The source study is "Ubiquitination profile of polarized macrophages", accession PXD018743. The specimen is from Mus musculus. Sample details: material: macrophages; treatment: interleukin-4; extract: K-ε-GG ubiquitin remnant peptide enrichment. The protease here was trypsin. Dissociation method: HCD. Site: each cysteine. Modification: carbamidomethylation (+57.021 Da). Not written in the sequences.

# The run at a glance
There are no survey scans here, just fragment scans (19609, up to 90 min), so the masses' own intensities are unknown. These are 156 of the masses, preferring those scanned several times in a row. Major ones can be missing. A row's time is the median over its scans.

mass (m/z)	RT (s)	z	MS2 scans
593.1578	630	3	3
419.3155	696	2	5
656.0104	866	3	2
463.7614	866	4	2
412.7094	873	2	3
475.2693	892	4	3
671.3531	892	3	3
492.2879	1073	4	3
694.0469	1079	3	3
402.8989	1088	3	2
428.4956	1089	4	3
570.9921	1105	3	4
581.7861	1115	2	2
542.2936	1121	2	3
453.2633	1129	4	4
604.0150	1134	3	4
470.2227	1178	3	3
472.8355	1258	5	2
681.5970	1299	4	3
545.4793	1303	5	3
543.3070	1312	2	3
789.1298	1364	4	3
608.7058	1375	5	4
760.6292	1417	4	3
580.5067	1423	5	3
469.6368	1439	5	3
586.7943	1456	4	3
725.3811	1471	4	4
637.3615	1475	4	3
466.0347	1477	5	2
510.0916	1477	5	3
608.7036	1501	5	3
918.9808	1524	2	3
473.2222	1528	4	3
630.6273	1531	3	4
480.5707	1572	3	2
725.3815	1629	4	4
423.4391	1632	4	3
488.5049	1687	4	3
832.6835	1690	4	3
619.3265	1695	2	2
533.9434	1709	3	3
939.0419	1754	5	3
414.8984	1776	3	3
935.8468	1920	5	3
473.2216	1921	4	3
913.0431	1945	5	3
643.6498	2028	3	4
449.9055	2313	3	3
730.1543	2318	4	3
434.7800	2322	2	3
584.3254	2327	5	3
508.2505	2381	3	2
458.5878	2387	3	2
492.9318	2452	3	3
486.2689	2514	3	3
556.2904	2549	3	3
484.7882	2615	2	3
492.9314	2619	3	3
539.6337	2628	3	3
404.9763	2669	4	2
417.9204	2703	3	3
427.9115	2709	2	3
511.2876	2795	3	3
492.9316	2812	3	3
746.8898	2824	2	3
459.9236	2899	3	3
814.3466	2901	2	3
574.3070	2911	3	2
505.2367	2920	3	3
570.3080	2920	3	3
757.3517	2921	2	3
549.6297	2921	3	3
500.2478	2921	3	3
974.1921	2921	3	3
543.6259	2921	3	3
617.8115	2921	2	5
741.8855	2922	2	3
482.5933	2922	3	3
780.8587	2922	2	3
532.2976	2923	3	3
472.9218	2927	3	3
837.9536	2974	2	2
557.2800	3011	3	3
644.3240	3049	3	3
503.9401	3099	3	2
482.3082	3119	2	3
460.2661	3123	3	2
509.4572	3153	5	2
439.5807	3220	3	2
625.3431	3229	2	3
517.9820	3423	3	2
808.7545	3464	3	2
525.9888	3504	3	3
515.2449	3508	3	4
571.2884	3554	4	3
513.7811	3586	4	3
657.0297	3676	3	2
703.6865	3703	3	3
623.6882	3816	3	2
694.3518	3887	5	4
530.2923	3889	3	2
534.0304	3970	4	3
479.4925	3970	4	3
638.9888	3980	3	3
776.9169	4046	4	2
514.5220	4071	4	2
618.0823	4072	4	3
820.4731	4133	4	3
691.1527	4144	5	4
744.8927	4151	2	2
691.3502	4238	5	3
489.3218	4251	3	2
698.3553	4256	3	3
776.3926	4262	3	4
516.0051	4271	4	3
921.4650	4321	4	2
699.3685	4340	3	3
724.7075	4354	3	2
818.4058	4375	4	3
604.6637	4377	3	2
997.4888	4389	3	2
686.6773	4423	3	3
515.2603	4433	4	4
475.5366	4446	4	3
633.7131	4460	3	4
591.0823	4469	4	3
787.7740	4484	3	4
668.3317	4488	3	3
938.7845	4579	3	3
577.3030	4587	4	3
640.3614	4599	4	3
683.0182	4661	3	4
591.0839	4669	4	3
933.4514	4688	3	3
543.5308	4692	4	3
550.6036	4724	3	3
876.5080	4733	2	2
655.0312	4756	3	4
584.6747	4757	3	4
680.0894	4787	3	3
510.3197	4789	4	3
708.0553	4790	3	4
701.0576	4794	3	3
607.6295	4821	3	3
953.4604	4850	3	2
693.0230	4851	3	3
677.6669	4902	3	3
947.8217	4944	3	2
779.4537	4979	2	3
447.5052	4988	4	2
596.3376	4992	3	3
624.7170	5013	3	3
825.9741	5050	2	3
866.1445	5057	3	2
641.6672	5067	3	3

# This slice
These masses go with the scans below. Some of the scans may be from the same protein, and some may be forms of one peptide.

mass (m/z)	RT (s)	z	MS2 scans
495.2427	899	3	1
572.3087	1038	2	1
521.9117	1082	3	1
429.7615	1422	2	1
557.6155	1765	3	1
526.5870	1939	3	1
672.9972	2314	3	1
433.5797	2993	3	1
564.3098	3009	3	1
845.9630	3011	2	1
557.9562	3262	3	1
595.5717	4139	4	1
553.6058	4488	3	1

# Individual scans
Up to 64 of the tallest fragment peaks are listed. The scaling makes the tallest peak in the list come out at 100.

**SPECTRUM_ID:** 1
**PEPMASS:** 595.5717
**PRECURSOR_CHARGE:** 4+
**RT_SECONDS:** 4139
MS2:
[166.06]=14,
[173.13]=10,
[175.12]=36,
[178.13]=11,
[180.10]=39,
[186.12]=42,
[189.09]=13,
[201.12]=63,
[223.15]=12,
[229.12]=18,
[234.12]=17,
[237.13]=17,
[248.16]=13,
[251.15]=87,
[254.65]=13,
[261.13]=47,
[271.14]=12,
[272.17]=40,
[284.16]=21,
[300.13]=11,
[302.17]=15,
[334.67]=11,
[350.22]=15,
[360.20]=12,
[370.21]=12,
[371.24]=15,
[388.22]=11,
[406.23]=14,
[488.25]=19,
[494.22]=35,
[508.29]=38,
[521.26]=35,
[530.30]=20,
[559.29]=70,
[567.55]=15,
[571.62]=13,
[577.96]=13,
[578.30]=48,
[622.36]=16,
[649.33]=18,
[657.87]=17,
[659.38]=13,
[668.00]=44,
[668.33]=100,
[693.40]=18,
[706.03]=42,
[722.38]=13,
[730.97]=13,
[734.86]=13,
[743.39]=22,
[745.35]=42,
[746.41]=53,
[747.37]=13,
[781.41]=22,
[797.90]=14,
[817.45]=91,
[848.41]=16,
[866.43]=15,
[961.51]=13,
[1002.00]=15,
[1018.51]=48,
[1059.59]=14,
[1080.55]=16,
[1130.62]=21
Labelled peaks:
m/z 175.12: y1
m/z 186.12: y3++
m/z 223.15: a2
m/z 251.15: b2
m/z 254.65: y4++
m/z 271.14: internal VNG
m/z 272.17: y2
m/z 334.67: y5++
m/z 350.22: b3
m/z 371.24: y3
m/z 494.22: internal CHVP
m/z 508.29: y4
m/z 649.33: b6
m/z 668.33: y5
m/z 743.39: b14++
m/z 781.41: y6
m/z 1080.55: y9
Putative peptide: LHVNGQITVHSLDALLCHVPR
Match confidence: 99%
Competing matches: nothing close
From: Pentatricopeptide repeat-containing protein 2, mitochondrial (Ptcd2, Q8R3K3)
Probable second peptide in the scan: LM(+15.99)VQAADLLSAIHTSLHHGIQAQNGTTK, charge 5, m/z 595.11; its peaks: y2 248.16, b2 261.13, b3 360.20, y4 406.23, b4 488.25, b5 559.29, b7 745.35

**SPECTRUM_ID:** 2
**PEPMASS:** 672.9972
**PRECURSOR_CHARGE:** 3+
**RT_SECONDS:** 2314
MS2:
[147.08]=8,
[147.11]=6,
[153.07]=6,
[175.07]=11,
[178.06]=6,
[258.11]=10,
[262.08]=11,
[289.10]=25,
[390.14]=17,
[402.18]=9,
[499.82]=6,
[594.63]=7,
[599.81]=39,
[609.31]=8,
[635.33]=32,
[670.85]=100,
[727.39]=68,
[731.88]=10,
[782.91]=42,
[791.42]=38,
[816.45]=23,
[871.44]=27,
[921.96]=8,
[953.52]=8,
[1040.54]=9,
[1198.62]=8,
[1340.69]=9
Labelled peaks:
m/z 147.08: a2
m/z 147.11: y1
m/z 175.07: b2
m/z 258.11: b3-H2O
m/z 262.08: internal TC
m/z 289.10: internal CQ
m/z 390.14: internal TCQ
m/z 402.18: internal CQL
m/z 599.81: y10++
m/z 635.33: y11++
m/z 670.85: y12++
m/z 727.39: y13++
m/z 782.91: y14-NH3++
m/z 791.42: y14++
m/z 816.45: y6
m/z 871.44: y15++
m/z 921.96: y16++
m/z 953.52: y7
m/z 1040.54: y8
m/z 1198.62: y10
m/z 1340.69: y12
Putative peptide: SSTCQLAASASHAEK(+114.04)NLK
Match confidence: 90%
Competing matches: SSTCQLAASASHAEKNLK(+114.04) (5%)
The site of the modification is ambiguous.
From: E3 SUMO-protein ligase ZNF451 (Znf451, Q8C0P7)

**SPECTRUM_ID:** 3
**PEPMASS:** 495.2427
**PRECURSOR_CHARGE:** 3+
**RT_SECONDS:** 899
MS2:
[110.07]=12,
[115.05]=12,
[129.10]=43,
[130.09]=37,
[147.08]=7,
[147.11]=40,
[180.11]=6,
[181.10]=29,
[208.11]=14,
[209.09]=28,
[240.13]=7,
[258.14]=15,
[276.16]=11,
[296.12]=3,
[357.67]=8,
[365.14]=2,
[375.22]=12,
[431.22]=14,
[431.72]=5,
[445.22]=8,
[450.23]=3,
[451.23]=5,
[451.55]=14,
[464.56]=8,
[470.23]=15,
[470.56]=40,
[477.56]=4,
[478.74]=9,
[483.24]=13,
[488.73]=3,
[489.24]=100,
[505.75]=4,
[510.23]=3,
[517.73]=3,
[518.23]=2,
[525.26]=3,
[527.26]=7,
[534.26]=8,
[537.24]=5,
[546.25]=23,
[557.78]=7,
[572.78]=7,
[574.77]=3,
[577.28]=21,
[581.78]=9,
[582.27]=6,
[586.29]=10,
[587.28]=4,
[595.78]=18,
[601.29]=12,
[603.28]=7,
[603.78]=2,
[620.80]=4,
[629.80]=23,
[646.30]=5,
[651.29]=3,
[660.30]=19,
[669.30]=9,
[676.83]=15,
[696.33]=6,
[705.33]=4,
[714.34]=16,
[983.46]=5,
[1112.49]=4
Labelled peaks:
m/z 110.07: imm H
m/z 129.10: y1-H2O
m/z 130.09: y1-NH3
m/z 147.11: y1
m/z 208.11: b2-H2O
m/z 209.09: b2-NH3
m/z 258.14: y2-H2O
m/z 276.16: y2
m/z 296.12: b3-NH3
m/z 357.67: y6++
m/z 375.22: y3
m/z 445.22: b7-H2O++
m/z 470.23: y7-NH3++
m/z 478.74: y7++
m/z 488.73: b8-H2O++
m/z 489.24: precursor-H2O+++
m/z 510.23: b5-H2O
m/z 534.26: y8-NH3++
m/z 546.25: b9-H2O++
m/z 577.28: y5
m/z 586.29: y9++
m/z 595.78: b10-H2O++
m/z 620.80: y10-H2O++
m/z 629.80: y10++
m/z 660.30: b11-H2O++
m/z 669.30: b11++
m/z 696.33: y6-H2O
m/z 714.34: y6
Putative peptide: QPSSQK(+114.04)HSDVEK
Match confidence: 99%
Competing matches: nothing close
From: E3 SUMO-protein ligase ZNF451 (Znf451, Q8C0P7)

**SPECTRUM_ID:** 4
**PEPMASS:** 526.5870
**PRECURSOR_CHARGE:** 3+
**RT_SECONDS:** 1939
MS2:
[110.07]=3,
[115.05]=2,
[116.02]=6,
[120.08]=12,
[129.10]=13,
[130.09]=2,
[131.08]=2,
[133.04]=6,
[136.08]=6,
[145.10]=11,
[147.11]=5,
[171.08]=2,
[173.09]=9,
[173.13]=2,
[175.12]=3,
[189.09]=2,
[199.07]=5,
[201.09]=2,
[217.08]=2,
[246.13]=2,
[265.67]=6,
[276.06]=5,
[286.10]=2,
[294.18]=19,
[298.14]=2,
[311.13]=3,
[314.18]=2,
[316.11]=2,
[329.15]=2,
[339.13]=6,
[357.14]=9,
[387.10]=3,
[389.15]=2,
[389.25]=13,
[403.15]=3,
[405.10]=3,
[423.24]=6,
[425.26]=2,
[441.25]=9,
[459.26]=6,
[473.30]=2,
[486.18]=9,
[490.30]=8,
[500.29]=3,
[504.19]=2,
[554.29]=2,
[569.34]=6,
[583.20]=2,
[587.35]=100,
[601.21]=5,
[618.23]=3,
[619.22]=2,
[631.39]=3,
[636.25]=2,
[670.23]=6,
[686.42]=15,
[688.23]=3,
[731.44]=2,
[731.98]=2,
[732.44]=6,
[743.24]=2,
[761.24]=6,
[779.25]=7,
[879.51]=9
Labelled peaks:
m/z 129.10: y1-H2O
m/z 130.09: y1-NH3
m/z 133.04: imm C(cam)
m/z 147.11: y1
m/z 173.09: internal AE-CO
m/z 189.09: a2
m/z 199.07: b2-H2O
m/z 201.09: internal AE
m/z 217.08: b2
m/z 276.06: internal DC
m/z 286.10: b3-H2O
m/z 294.18: y4++
m/z 316.11: internal AED
m/z 357.14: b4-H2O
m/z 387.10: internal EDC-H2O
m/z 389.15: internal DCI
m/z 389.25: y2
m/z 403.15: internal SAED
m/z 405.10: internal EDC
m/z 423.24: internal PTK(+114.04)-H2O
m/z 441.25: internal PTK(+114.04)
m/z 486.18: b5-H2O
m/z 490.30: y3
m/z 504.19: b5
m/z 569.34: y4-H2O
m/z 587.35: y4
m/z 601.21: b6-H2O
m/z 619.22: b6
m/z 686.42: y5
m/z 761.24: b7-H2O
m/z 779.25: b7
Putative peptide: ESSAEDCIVPTK(+114.04)K
Match confidence: 99%
Competing matches: nothing close
From: E3 SUMO-protein ligase ZNF451 (Znf451, Q8C0P7)

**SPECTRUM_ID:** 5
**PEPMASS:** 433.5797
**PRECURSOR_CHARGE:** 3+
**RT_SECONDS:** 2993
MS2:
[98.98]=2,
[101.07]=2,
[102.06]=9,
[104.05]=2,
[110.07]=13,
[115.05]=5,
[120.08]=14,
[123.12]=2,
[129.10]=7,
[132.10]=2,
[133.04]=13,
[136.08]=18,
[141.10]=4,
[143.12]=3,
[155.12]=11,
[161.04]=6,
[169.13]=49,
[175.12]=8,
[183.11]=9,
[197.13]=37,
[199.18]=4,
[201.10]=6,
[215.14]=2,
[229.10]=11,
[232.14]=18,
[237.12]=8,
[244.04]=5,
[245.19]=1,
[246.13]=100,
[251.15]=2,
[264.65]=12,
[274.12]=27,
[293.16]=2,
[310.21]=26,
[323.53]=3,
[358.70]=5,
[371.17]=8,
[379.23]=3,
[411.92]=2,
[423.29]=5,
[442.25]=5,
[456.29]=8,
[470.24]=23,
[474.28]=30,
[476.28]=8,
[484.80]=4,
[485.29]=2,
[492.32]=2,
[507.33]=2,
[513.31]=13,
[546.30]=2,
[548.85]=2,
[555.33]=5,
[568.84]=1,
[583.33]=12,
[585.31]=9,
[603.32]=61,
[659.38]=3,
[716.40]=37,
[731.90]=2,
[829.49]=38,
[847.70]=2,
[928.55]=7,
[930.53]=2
Labelled peaks:
m/z 102.06: imm E
m/z 133.04: a1
m/z 169.13: internal PV-CO
m/z 175.12: y1
m/z 197.13: internal PV
m/z 232.14: y2
m/z 246.13: a2
m/z 274.12: b2
m/z 293.16: y4-H2O++
m/z 310.21: internal LPV
m/z 358.70: y5++
m/z 371.17: b3
m/z 423.29: internal LPVL
m/z 442.25: a4
m/z 470.24: b4
m/z 474.28: y3
m/z 513.31: y8++
m/z 555.33: a5
m/z 583.33: b5
m/z 585.31: y4-H2O
m/z 603.32: y4
m/z 716.40: y5
m/z 829.49: y6
m/z 928.55: y7
Putative peptide: CLPVLLEK(+114.04)GR
Match confidence: 99%
Competing matches: nothing close
From: E3 SUMO-protein ligase ZNF451 (Znf451, Q8C0P7)

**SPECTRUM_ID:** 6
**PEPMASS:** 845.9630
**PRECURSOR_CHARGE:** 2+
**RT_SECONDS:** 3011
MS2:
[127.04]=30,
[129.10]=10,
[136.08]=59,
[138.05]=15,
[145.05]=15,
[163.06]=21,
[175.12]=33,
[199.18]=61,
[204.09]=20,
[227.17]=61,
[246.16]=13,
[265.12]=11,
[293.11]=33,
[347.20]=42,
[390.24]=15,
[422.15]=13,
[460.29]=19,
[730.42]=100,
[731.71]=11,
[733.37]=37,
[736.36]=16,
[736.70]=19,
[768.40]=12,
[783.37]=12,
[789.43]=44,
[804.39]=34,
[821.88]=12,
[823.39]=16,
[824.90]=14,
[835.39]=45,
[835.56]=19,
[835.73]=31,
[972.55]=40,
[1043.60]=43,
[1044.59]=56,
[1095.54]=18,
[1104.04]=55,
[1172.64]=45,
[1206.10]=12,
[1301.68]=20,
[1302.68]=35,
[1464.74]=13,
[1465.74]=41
Labelled peaks:
m/z 136.08: imm Y
m/z 175.12: y1
m/z 199.18: a2
m/z 227.17: b2
m/z 246.16: y2
m/z 265.12: internal YE-CO
m/z 293.11: internal YE
m/z 347.20: y3
m/z 390.24: b3
m/z 422.15: internal YEE
m/z 460.29: y4
m/z 730.42: y7
m/z 789.43: y13++
m/z 972.55: y8
m/z 1043.60: y9
m/z 1044.59: y9 isotope
m/z 1172.64: y10
m/z 1301.68: y11
m/z 1464.74: y12
Putative peptide: LLYEEAK(+114.04)GNVLTAR
Match confidence: 99%
Competing matches: nothing close
From: FERM domain-containing protein 8 (Frmd8, Q3UFK8)

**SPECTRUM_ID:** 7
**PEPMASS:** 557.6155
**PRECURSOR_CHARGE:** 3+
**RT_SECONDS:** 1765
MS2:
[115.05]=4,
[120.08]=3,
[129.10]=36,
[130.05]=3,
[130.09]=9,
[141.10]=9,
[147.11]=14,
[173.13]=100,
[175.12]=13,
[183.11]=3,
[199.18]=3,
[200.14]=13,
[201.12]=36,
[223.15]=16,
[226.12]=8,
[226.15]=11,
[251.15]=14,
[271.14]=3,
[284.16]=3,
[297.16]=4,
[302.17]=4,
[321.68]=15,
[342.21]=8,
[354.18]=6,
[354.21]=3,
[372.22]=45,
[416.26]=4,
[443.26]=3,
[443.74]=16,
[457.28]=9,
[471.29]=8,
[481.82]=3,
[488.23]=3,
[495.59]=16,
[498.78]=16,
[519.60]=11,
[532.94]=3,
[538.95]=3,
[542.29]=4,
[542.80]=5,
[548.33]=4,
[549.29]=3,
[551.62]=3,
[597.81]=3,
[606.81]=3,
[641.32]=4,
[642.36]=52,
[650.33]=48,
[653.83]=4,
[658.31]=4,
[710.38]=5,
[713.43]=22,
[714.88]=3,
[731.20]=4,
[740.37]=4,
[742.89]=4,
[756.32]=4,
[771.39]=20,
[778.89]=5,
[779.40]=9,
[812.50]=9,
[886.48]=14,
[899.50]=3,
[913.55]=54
Labelled peaks:
m/z 130.05: b1
m/z 175.12: y1
m/z 321.68: y5++
m/z 354.18: b2-H2O
m/z 416.26: y3
m/z 498.78: y8++
m/z 542.29: y9++
m/z 542.80: y9++ isotope
m/z 551.62: precursor-H2O+++
m/z 597.81: y10-H2O++
m/z 606.81: y10++
m/z 641.32: y11-H2O++
m/z 642.36: y5
m/z 650.33: y11++
m/z 771.39: y6
m/z 899.50: y7
Putative peptide: (+42.01)-SK(+114.04)SESPKEPEQLR
Match confidence: 99%
Competing matches: nothing close
From: Heterogeneous nuclear ribonucleoprotein A1 (Hnrnpa1, P49312)

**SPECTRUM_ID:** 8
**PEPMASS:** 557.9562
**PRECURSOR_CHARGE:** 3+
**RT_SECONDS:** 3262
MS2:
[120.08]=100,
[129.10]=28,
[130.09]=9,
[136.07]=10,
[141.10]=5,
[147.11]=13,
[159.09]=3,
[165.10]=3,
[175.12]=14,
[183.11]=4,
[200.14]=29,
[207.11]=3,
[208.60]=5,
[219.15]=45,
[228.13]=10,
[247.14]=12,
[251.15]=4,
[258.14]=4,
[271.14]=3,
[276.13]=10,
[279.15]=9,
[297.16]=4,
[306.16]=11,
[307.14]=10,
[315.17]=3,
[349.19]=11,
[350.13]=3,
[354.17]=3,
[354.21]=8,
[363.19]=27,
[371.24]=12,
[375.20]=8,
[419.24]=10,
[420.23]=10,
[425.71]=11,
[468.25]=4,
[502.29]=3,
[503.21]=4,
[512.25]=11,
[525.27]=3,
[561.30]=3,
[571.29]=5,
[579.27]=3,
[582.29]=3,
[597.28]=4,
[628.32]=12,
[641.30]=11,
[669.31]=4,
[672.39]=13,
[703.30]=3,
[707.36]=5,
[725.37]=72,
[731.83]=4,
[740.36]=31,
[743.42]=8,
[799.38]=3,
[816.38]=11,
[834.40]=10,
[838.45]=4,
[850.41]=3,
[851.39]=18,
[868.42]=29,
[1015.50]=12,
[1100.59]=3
Labelled peaks:
m/z 120.08: imm F
m/z 129.10: y1-H2O
m/z 130.09: y1-NH3
m/z 147.11: y1
m/z 251.15: internal HL
m/z 279.15: y4++
m/z 306.16: internal PAH
m/z 307.14: y2
m/z 350.13: internal DSF
m/z 354.17: b2-H2O
m/z 363.19: y6++
m/z 419.24: internal LPAH
m/z 420.23: y3
m/z 468.25: b3-NH3
m/z 579.27: internal PAHLC
m/z 582.29: b4-H2O
m/z 628.32: y5
m/z 725.37: y6
m/z 816.38: b6-H2O
m/z 834.40: b6
m/z 838.45: y7
Putative peptide: EK(+114.04)LDSFLPAHLCK
Match confidence: 99%
Competing matches: nothing close
From: FERM domain-containing protein 8 (Frmd8, Q3UFK8)

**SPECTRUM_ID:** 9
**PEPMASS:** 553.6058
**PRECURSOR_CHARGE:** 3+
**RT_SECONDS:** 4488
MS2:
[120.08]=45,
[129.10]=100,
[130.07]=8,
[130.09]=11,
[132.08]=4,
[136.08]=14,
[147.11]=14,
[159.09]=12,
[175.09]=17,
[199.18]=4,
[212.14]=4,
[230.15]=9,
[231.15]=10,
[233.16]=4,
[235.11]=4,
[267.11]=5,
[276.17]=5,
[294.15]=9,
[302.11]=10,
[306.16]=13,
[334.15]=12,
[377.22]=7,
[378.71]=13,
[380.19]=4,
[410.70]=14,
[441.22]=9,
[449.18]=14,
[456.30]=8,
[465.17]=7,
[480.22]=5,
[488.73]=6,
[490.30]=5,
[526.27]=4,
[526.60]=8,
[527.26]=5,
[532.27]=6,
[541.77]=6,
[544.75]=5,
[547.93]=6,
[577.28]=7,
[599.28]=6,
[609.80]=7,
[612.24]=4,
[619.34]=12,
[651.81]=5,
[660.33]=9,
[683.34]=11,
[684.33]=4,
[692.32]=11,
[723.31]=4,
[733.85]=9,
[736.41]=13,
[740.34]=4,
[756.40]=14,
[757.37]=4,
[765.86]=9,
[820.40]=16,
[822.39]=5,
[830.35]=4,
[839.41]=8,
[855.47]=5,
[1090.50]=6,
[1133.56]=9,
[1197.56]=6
Labelled peaks:
m/z 120.08: imm F
m/z 129.10: y1-H2O
m/z 130.09: y1-NH3
m/z 136.08: imm Y
m/z 147.11: y1
m/z 159.09: imm W
m/z 230.15: y2-CH4SO
m/z 267.11: internal HE
m/z 276.17: b2
m/z 294.15: y2
m/z 302.11: internal WD
m/z 306.16: internal FW-CO
m/z 334.15: internal FW
m/z 377.22: y3-CH4SO
m/z 378.71: y6-CH4SO++
m/z 380.19: internal HEI
m/z 410.70: y6++
m/z 441.22: y3
m/z 449.18: internal FWD
m/z 465.17: internal WDY
m/z 480.22: b7-NH3++
m/z 488.73: b7++
m/z 490.30: y4-CH4SO
m/z 527.26: internal HEIF
m/z 532.27: precursor-CH4SO+++
m/z 541.77: y8++
m/z 544.75: b8-NH3++
m/z 547.93: precursor-NH3+++
m/z 577.28: b4
m/z 599.28: y9++
m/z 609.80: b9++
m/z 612.24: internal FWDY
m/z 619.34: y5-CH4SO
m/z 660.33: y10-CH4SO++
m/z 683.34: y5
m/z 692.32: y10++
m/z 723.31: b5-NH3
m/z 733.85: y11-CH4SO++
m/z 740.34: b5
m/z 756.40: y6-CH4SO
m/z 765.86: y11++
m/z 820.40: y6
m/z 839.41: b6
m/z 855.47: y7-CH4SO
m/z 1133.56: y9-CH4SO
m/z 1197.56: y9
Putative peptide: KFWDYVHEIFM(+15.99)K
Match confidence: 99%
Competing matches: nothing close
From: GDP-fucose protein O-fucosyltransferase 4 (Fut11, Q8BHC9)

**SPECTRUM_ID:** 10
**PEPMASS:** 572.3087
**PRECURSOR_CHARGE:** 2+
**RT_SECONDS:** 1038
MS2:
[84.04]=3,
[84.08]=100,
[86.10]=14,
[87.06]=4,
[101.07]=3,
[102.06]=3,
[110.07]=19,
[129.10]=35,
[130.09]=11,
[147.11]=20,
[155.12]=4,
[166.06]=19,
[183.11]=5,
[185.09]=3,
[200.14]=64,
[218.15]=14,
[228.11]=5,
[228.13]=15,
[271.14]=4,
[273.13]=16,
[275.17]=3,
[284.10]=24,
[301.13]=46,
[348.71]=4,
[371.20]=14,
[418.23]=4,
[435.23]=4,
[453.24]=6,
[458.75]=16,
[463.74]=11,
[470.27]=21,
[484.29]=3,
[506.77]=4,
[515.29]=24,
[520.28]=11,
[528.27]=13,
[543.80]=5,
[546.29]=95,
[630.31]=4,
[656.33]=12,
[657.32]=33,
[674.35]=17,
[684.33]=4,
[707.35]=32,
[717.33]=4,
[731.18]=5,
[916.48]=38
Labelled peaks:
m/z 84.04: imm Q-NH3
m/z 84.08: imm K-NH3
m/z 86.10: imm L/I
m/z 87.06: a1
m/z 101.07: imm Q
m/z 129.10: y1-H2O
m/z 130.09: y1-NH3
m/z 147.11: y1
m/z 185.09: internal PS
m/z 200.14: a2
m/z 228.13: b2
m/z 275.17: y2
m/z 371.20: internal K(+114.04)Q
m/z 453.24: b3-NH3
m/z 458.75: y7++
m/z 470.27: b3
m/z 484.29: internal LK(+114.04)Q
m/z 506.77: y8-NH3++
m/z 515.29: y8++
m/z 528.27: y5-H2O
m/z 546.29: y5
m/z 656.33: y6-H2O
m/z 657.32: y6-NH3
m/z 674.35: y6
m/z 916.48: y7
Putative peptide: NLK(+114.04)QPSSQK
Match confidence: 99%
Competing matches: nothing close
From: E3 SUMO-protein ligase ZNF451 (Znf451, Q8C0P7)

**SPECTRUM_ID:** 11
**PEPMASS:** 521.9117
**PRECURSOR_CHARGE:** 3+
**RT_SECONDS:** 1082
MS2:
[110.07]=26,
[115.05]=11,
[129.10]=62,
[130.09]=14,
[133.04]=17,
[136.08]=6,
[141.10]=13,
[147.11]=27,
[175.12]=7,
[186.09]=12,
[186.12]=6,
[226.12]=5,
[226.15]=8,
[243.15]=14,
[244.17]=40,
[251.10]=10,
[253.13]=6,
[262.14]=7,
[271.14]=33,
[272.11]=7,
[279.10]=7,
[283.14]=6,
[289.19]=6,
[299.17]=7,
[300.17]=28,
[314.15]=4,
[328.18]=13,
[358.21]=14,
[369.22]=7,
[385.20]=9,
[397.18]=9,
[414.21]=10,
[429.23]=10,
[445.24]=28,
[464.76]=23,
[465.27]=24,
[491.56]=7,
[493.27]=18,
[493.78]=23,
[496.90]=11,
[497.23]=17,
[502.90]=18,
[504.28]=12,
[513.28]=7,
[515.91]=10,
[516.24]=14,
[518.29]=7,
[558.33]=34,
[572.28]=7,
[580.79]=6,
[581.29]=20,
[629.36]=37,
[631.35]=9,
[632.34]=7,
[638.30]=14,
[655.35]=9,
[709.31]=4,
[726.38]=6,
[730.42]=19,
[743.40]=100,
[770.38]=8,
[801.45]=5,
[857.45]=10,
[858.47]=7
Labelled peaks:
m/z 110.07: imm H
m/z 129.10: y1-H2O
m/z 130.09: y1-NH3
m/z 133.04: a1
m/z 136.08: imm Y
m/z 147.11: y1
m/z 262.14: y2
m/z 272.11: b2-NH3
m/z 385.20: y5++
m/z 504.28: y3
m/z 515.91: precursor-H2O+++
m/z 516.24: precursor-NH3+++
m/z 572.28: y8-NH3++
m/z 580.79: y8++
m/z 632.34: y4
m/z 638.30: y9++
m/z 709.31: b10++
Putative peptide: CKDYIDHQK(+114.04)DK
Match confidence: 55%
Competing matches: CK(+114.04)DYIDHQKDK (45%)
The site of the modification is ambiguous.
From: E3 SUMO-protein ligase ZNF451 (Znf451, Q8C0P7)

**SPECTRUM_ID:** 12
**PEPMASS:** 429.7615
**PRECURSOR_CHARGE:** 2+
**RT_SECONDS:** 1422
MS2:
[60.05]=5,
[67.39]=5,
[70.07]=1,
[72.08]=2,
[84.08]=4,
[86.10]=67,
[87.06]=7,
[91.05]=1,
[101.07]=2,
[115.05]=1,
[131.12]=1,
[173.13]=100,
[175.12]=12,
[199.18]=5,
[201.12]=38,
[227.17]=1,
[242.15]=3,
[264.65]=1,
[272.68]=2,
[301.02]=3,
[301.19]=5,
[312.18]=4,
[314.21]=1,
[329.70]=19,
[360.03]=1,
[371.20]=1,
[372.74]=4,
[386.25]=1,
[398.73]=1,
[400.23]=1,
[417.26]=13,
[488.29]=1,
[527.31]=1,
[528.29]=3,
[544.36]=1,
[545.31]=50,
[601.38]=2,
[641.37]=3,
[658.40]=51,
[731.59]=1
Labelled peaks:
m/z 72.08: imm V
m/z 86.10: imm L/I
m/z 173.13: a2
m/z 175.12: y1
m/z 201.12: b2
m/z 264.65: y4-NH3++
m/z 314.21: b3
m/z 329.70: y5++
m/z 371.20: internal GK(+114.04)A
m/z 488.29: y3
m/z 527.31: y4-H2O
m/z 528.29: y4-NH3
m/z 545.31: y4
m/z 641.37: y5-NH3
m/z 658.40: y5
Putative peptide: TVIGK(+114.04)AR
Match confidence: 55%
Competing matches: TVIGAK(+114.04)R (10%); something unlisted (35%)
Two adjacent residues could be the other way round.
From: Transmembrane protein 106B (Tmem106b, Q80X71), if the peptide is right

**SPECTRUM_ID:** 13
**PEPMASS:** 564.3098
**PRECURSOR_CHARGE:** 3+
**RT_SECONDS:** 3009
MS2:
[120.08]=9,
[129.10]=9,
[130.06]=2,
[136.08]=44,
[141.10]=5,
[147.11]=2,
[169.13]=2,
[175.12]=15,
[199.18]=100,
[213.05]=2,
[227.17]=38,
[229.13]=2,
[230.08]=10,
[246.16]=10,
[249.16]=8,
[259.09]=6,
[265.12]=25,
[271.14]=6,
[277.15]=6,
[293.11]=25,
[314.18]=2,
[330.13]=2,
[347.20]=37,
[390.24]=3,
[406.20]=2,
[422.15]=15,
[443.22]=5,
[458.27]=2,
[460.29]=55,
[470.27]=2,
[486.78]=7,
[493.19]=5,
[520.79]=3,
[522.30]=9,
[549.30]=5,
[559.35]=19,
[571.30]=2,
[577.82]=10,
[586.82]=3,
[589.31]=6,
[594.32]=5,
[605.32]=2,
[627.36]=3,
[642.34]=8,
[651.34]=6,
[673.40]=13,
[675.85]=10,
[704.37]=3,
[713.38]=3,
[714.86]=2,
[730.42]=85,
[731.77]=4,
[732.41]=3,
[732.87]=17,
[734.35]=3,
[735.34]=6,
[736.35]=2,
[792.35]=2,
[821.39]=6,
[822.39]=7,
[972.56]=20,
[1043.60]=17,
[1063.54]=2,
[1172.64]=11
Same neutral mass as scan 6, at another charge and at about the same time. The peaks in common include scan 6's y1, y2, y3, y4, y7, y8, y9 and y10.
Labelled peaks:
m/z 136.08: imm Y
m/z 175.12: y1
m/z 199.18: a2
m/z 227.17: b2
m/z 229.13: y2-NH3
m/z 246.16: y2
m/z 249.16: internal LY-CO
m/z 259.09: internal EE
m/z 265.12: internal YE-CO
m/z 271.14: internal GNV
m/z 277.15: internal LY
m/z 293.11: internal YE
m/z 314.18: internal AK(+114.04)
m/z 330.13: internal EEA
m/z 347.20: y3
m/z 390.24: b3
m/z 406.20: internal LYE
m/z 422.15: internal YEE
m/z 443.22: internal EAK(+114.04)
m/z 460.29: y4
m/z 486.78: y8++
m/z 493.19: internal YEEA
m/z 522.30: y9++
m/z 559.35: y5
m/z 577.82: y10-H2O++
m/z 586.82: y10++
m/z 642.34: y11-H2O++
m/z 651.34: y11++
m/z 673.40: y6
m/z 730.42: y7
m/z 732.87: y12++
m/z 972.56: y8
m/z 1043.60: y9
m/z 1172.64: y10
Putative peptide: LLYEEAK(+114.04)GNVLTAR
Match confidence: 99%
Competing matches: nothing close
From: FERM domain-containing protein 8 (Frmd8, Q3UFK8)

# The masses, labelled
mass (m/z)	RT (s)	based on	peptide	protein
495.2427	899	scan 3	QPSSQK(+114.04)HSDVEK	Znf451
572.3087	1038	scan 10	NLK(+114.04)QPSSQK	Znf451
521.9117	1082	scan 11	CKDYIDHQK(+114.04)DK (site uncertain)	Znf451
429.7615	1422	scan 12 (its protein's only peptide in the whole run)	TVIGK(+114.04)AR (uncertain)	Tmem106b, if the peptide is right (rests on one peptide)
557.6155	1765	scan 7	(+42.01)-SK(+114.04)SESPKEPEQLR	Hnrnpa1
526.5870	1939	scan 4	ESSAEDCIVPTK(+114.04)K	Znf451
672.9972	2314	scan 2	SSTCQLAASASHAEK(+114.04)NLK (site uncertain)	Znf451
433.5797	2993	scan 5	CLPVLLEK(+114.04)GR	Znf451
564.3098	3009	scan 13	LLYEEAK(+114.04)GNVLTAR	Frmd8
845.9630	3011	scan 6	LLYEEAK(+114.04)GNVLTAR	Frmd8
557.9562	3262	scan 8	EK(+114.04)LDSFLPAHLCK	Frmd8
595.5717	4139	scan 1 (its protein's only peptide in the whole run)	LHVNGQITVHSLDALLCHVPR	Ptcd2 (rests on one peptide)
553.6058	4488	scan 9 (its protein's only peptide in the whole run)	KFWDYVHEIFM(+15.99)K	Fut11 (rests on one peptide)

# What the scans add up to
- Scans 2, 3, 4, 5, 10 and 11: 6 peptides of E3 SUMO-protein ligase ZNF451 (Znf451, Q8C0P7). These scans cover residues 67-77, 432-444, 739-748 and 826-855 of its 1056 residues.
- Scans 6, 8 and 13: 2 peptides of FERM domain-containing protein 8 (Frmd8, Q3UFK8). These scans cover residues 147-160 and 195-207 of its 466 residues.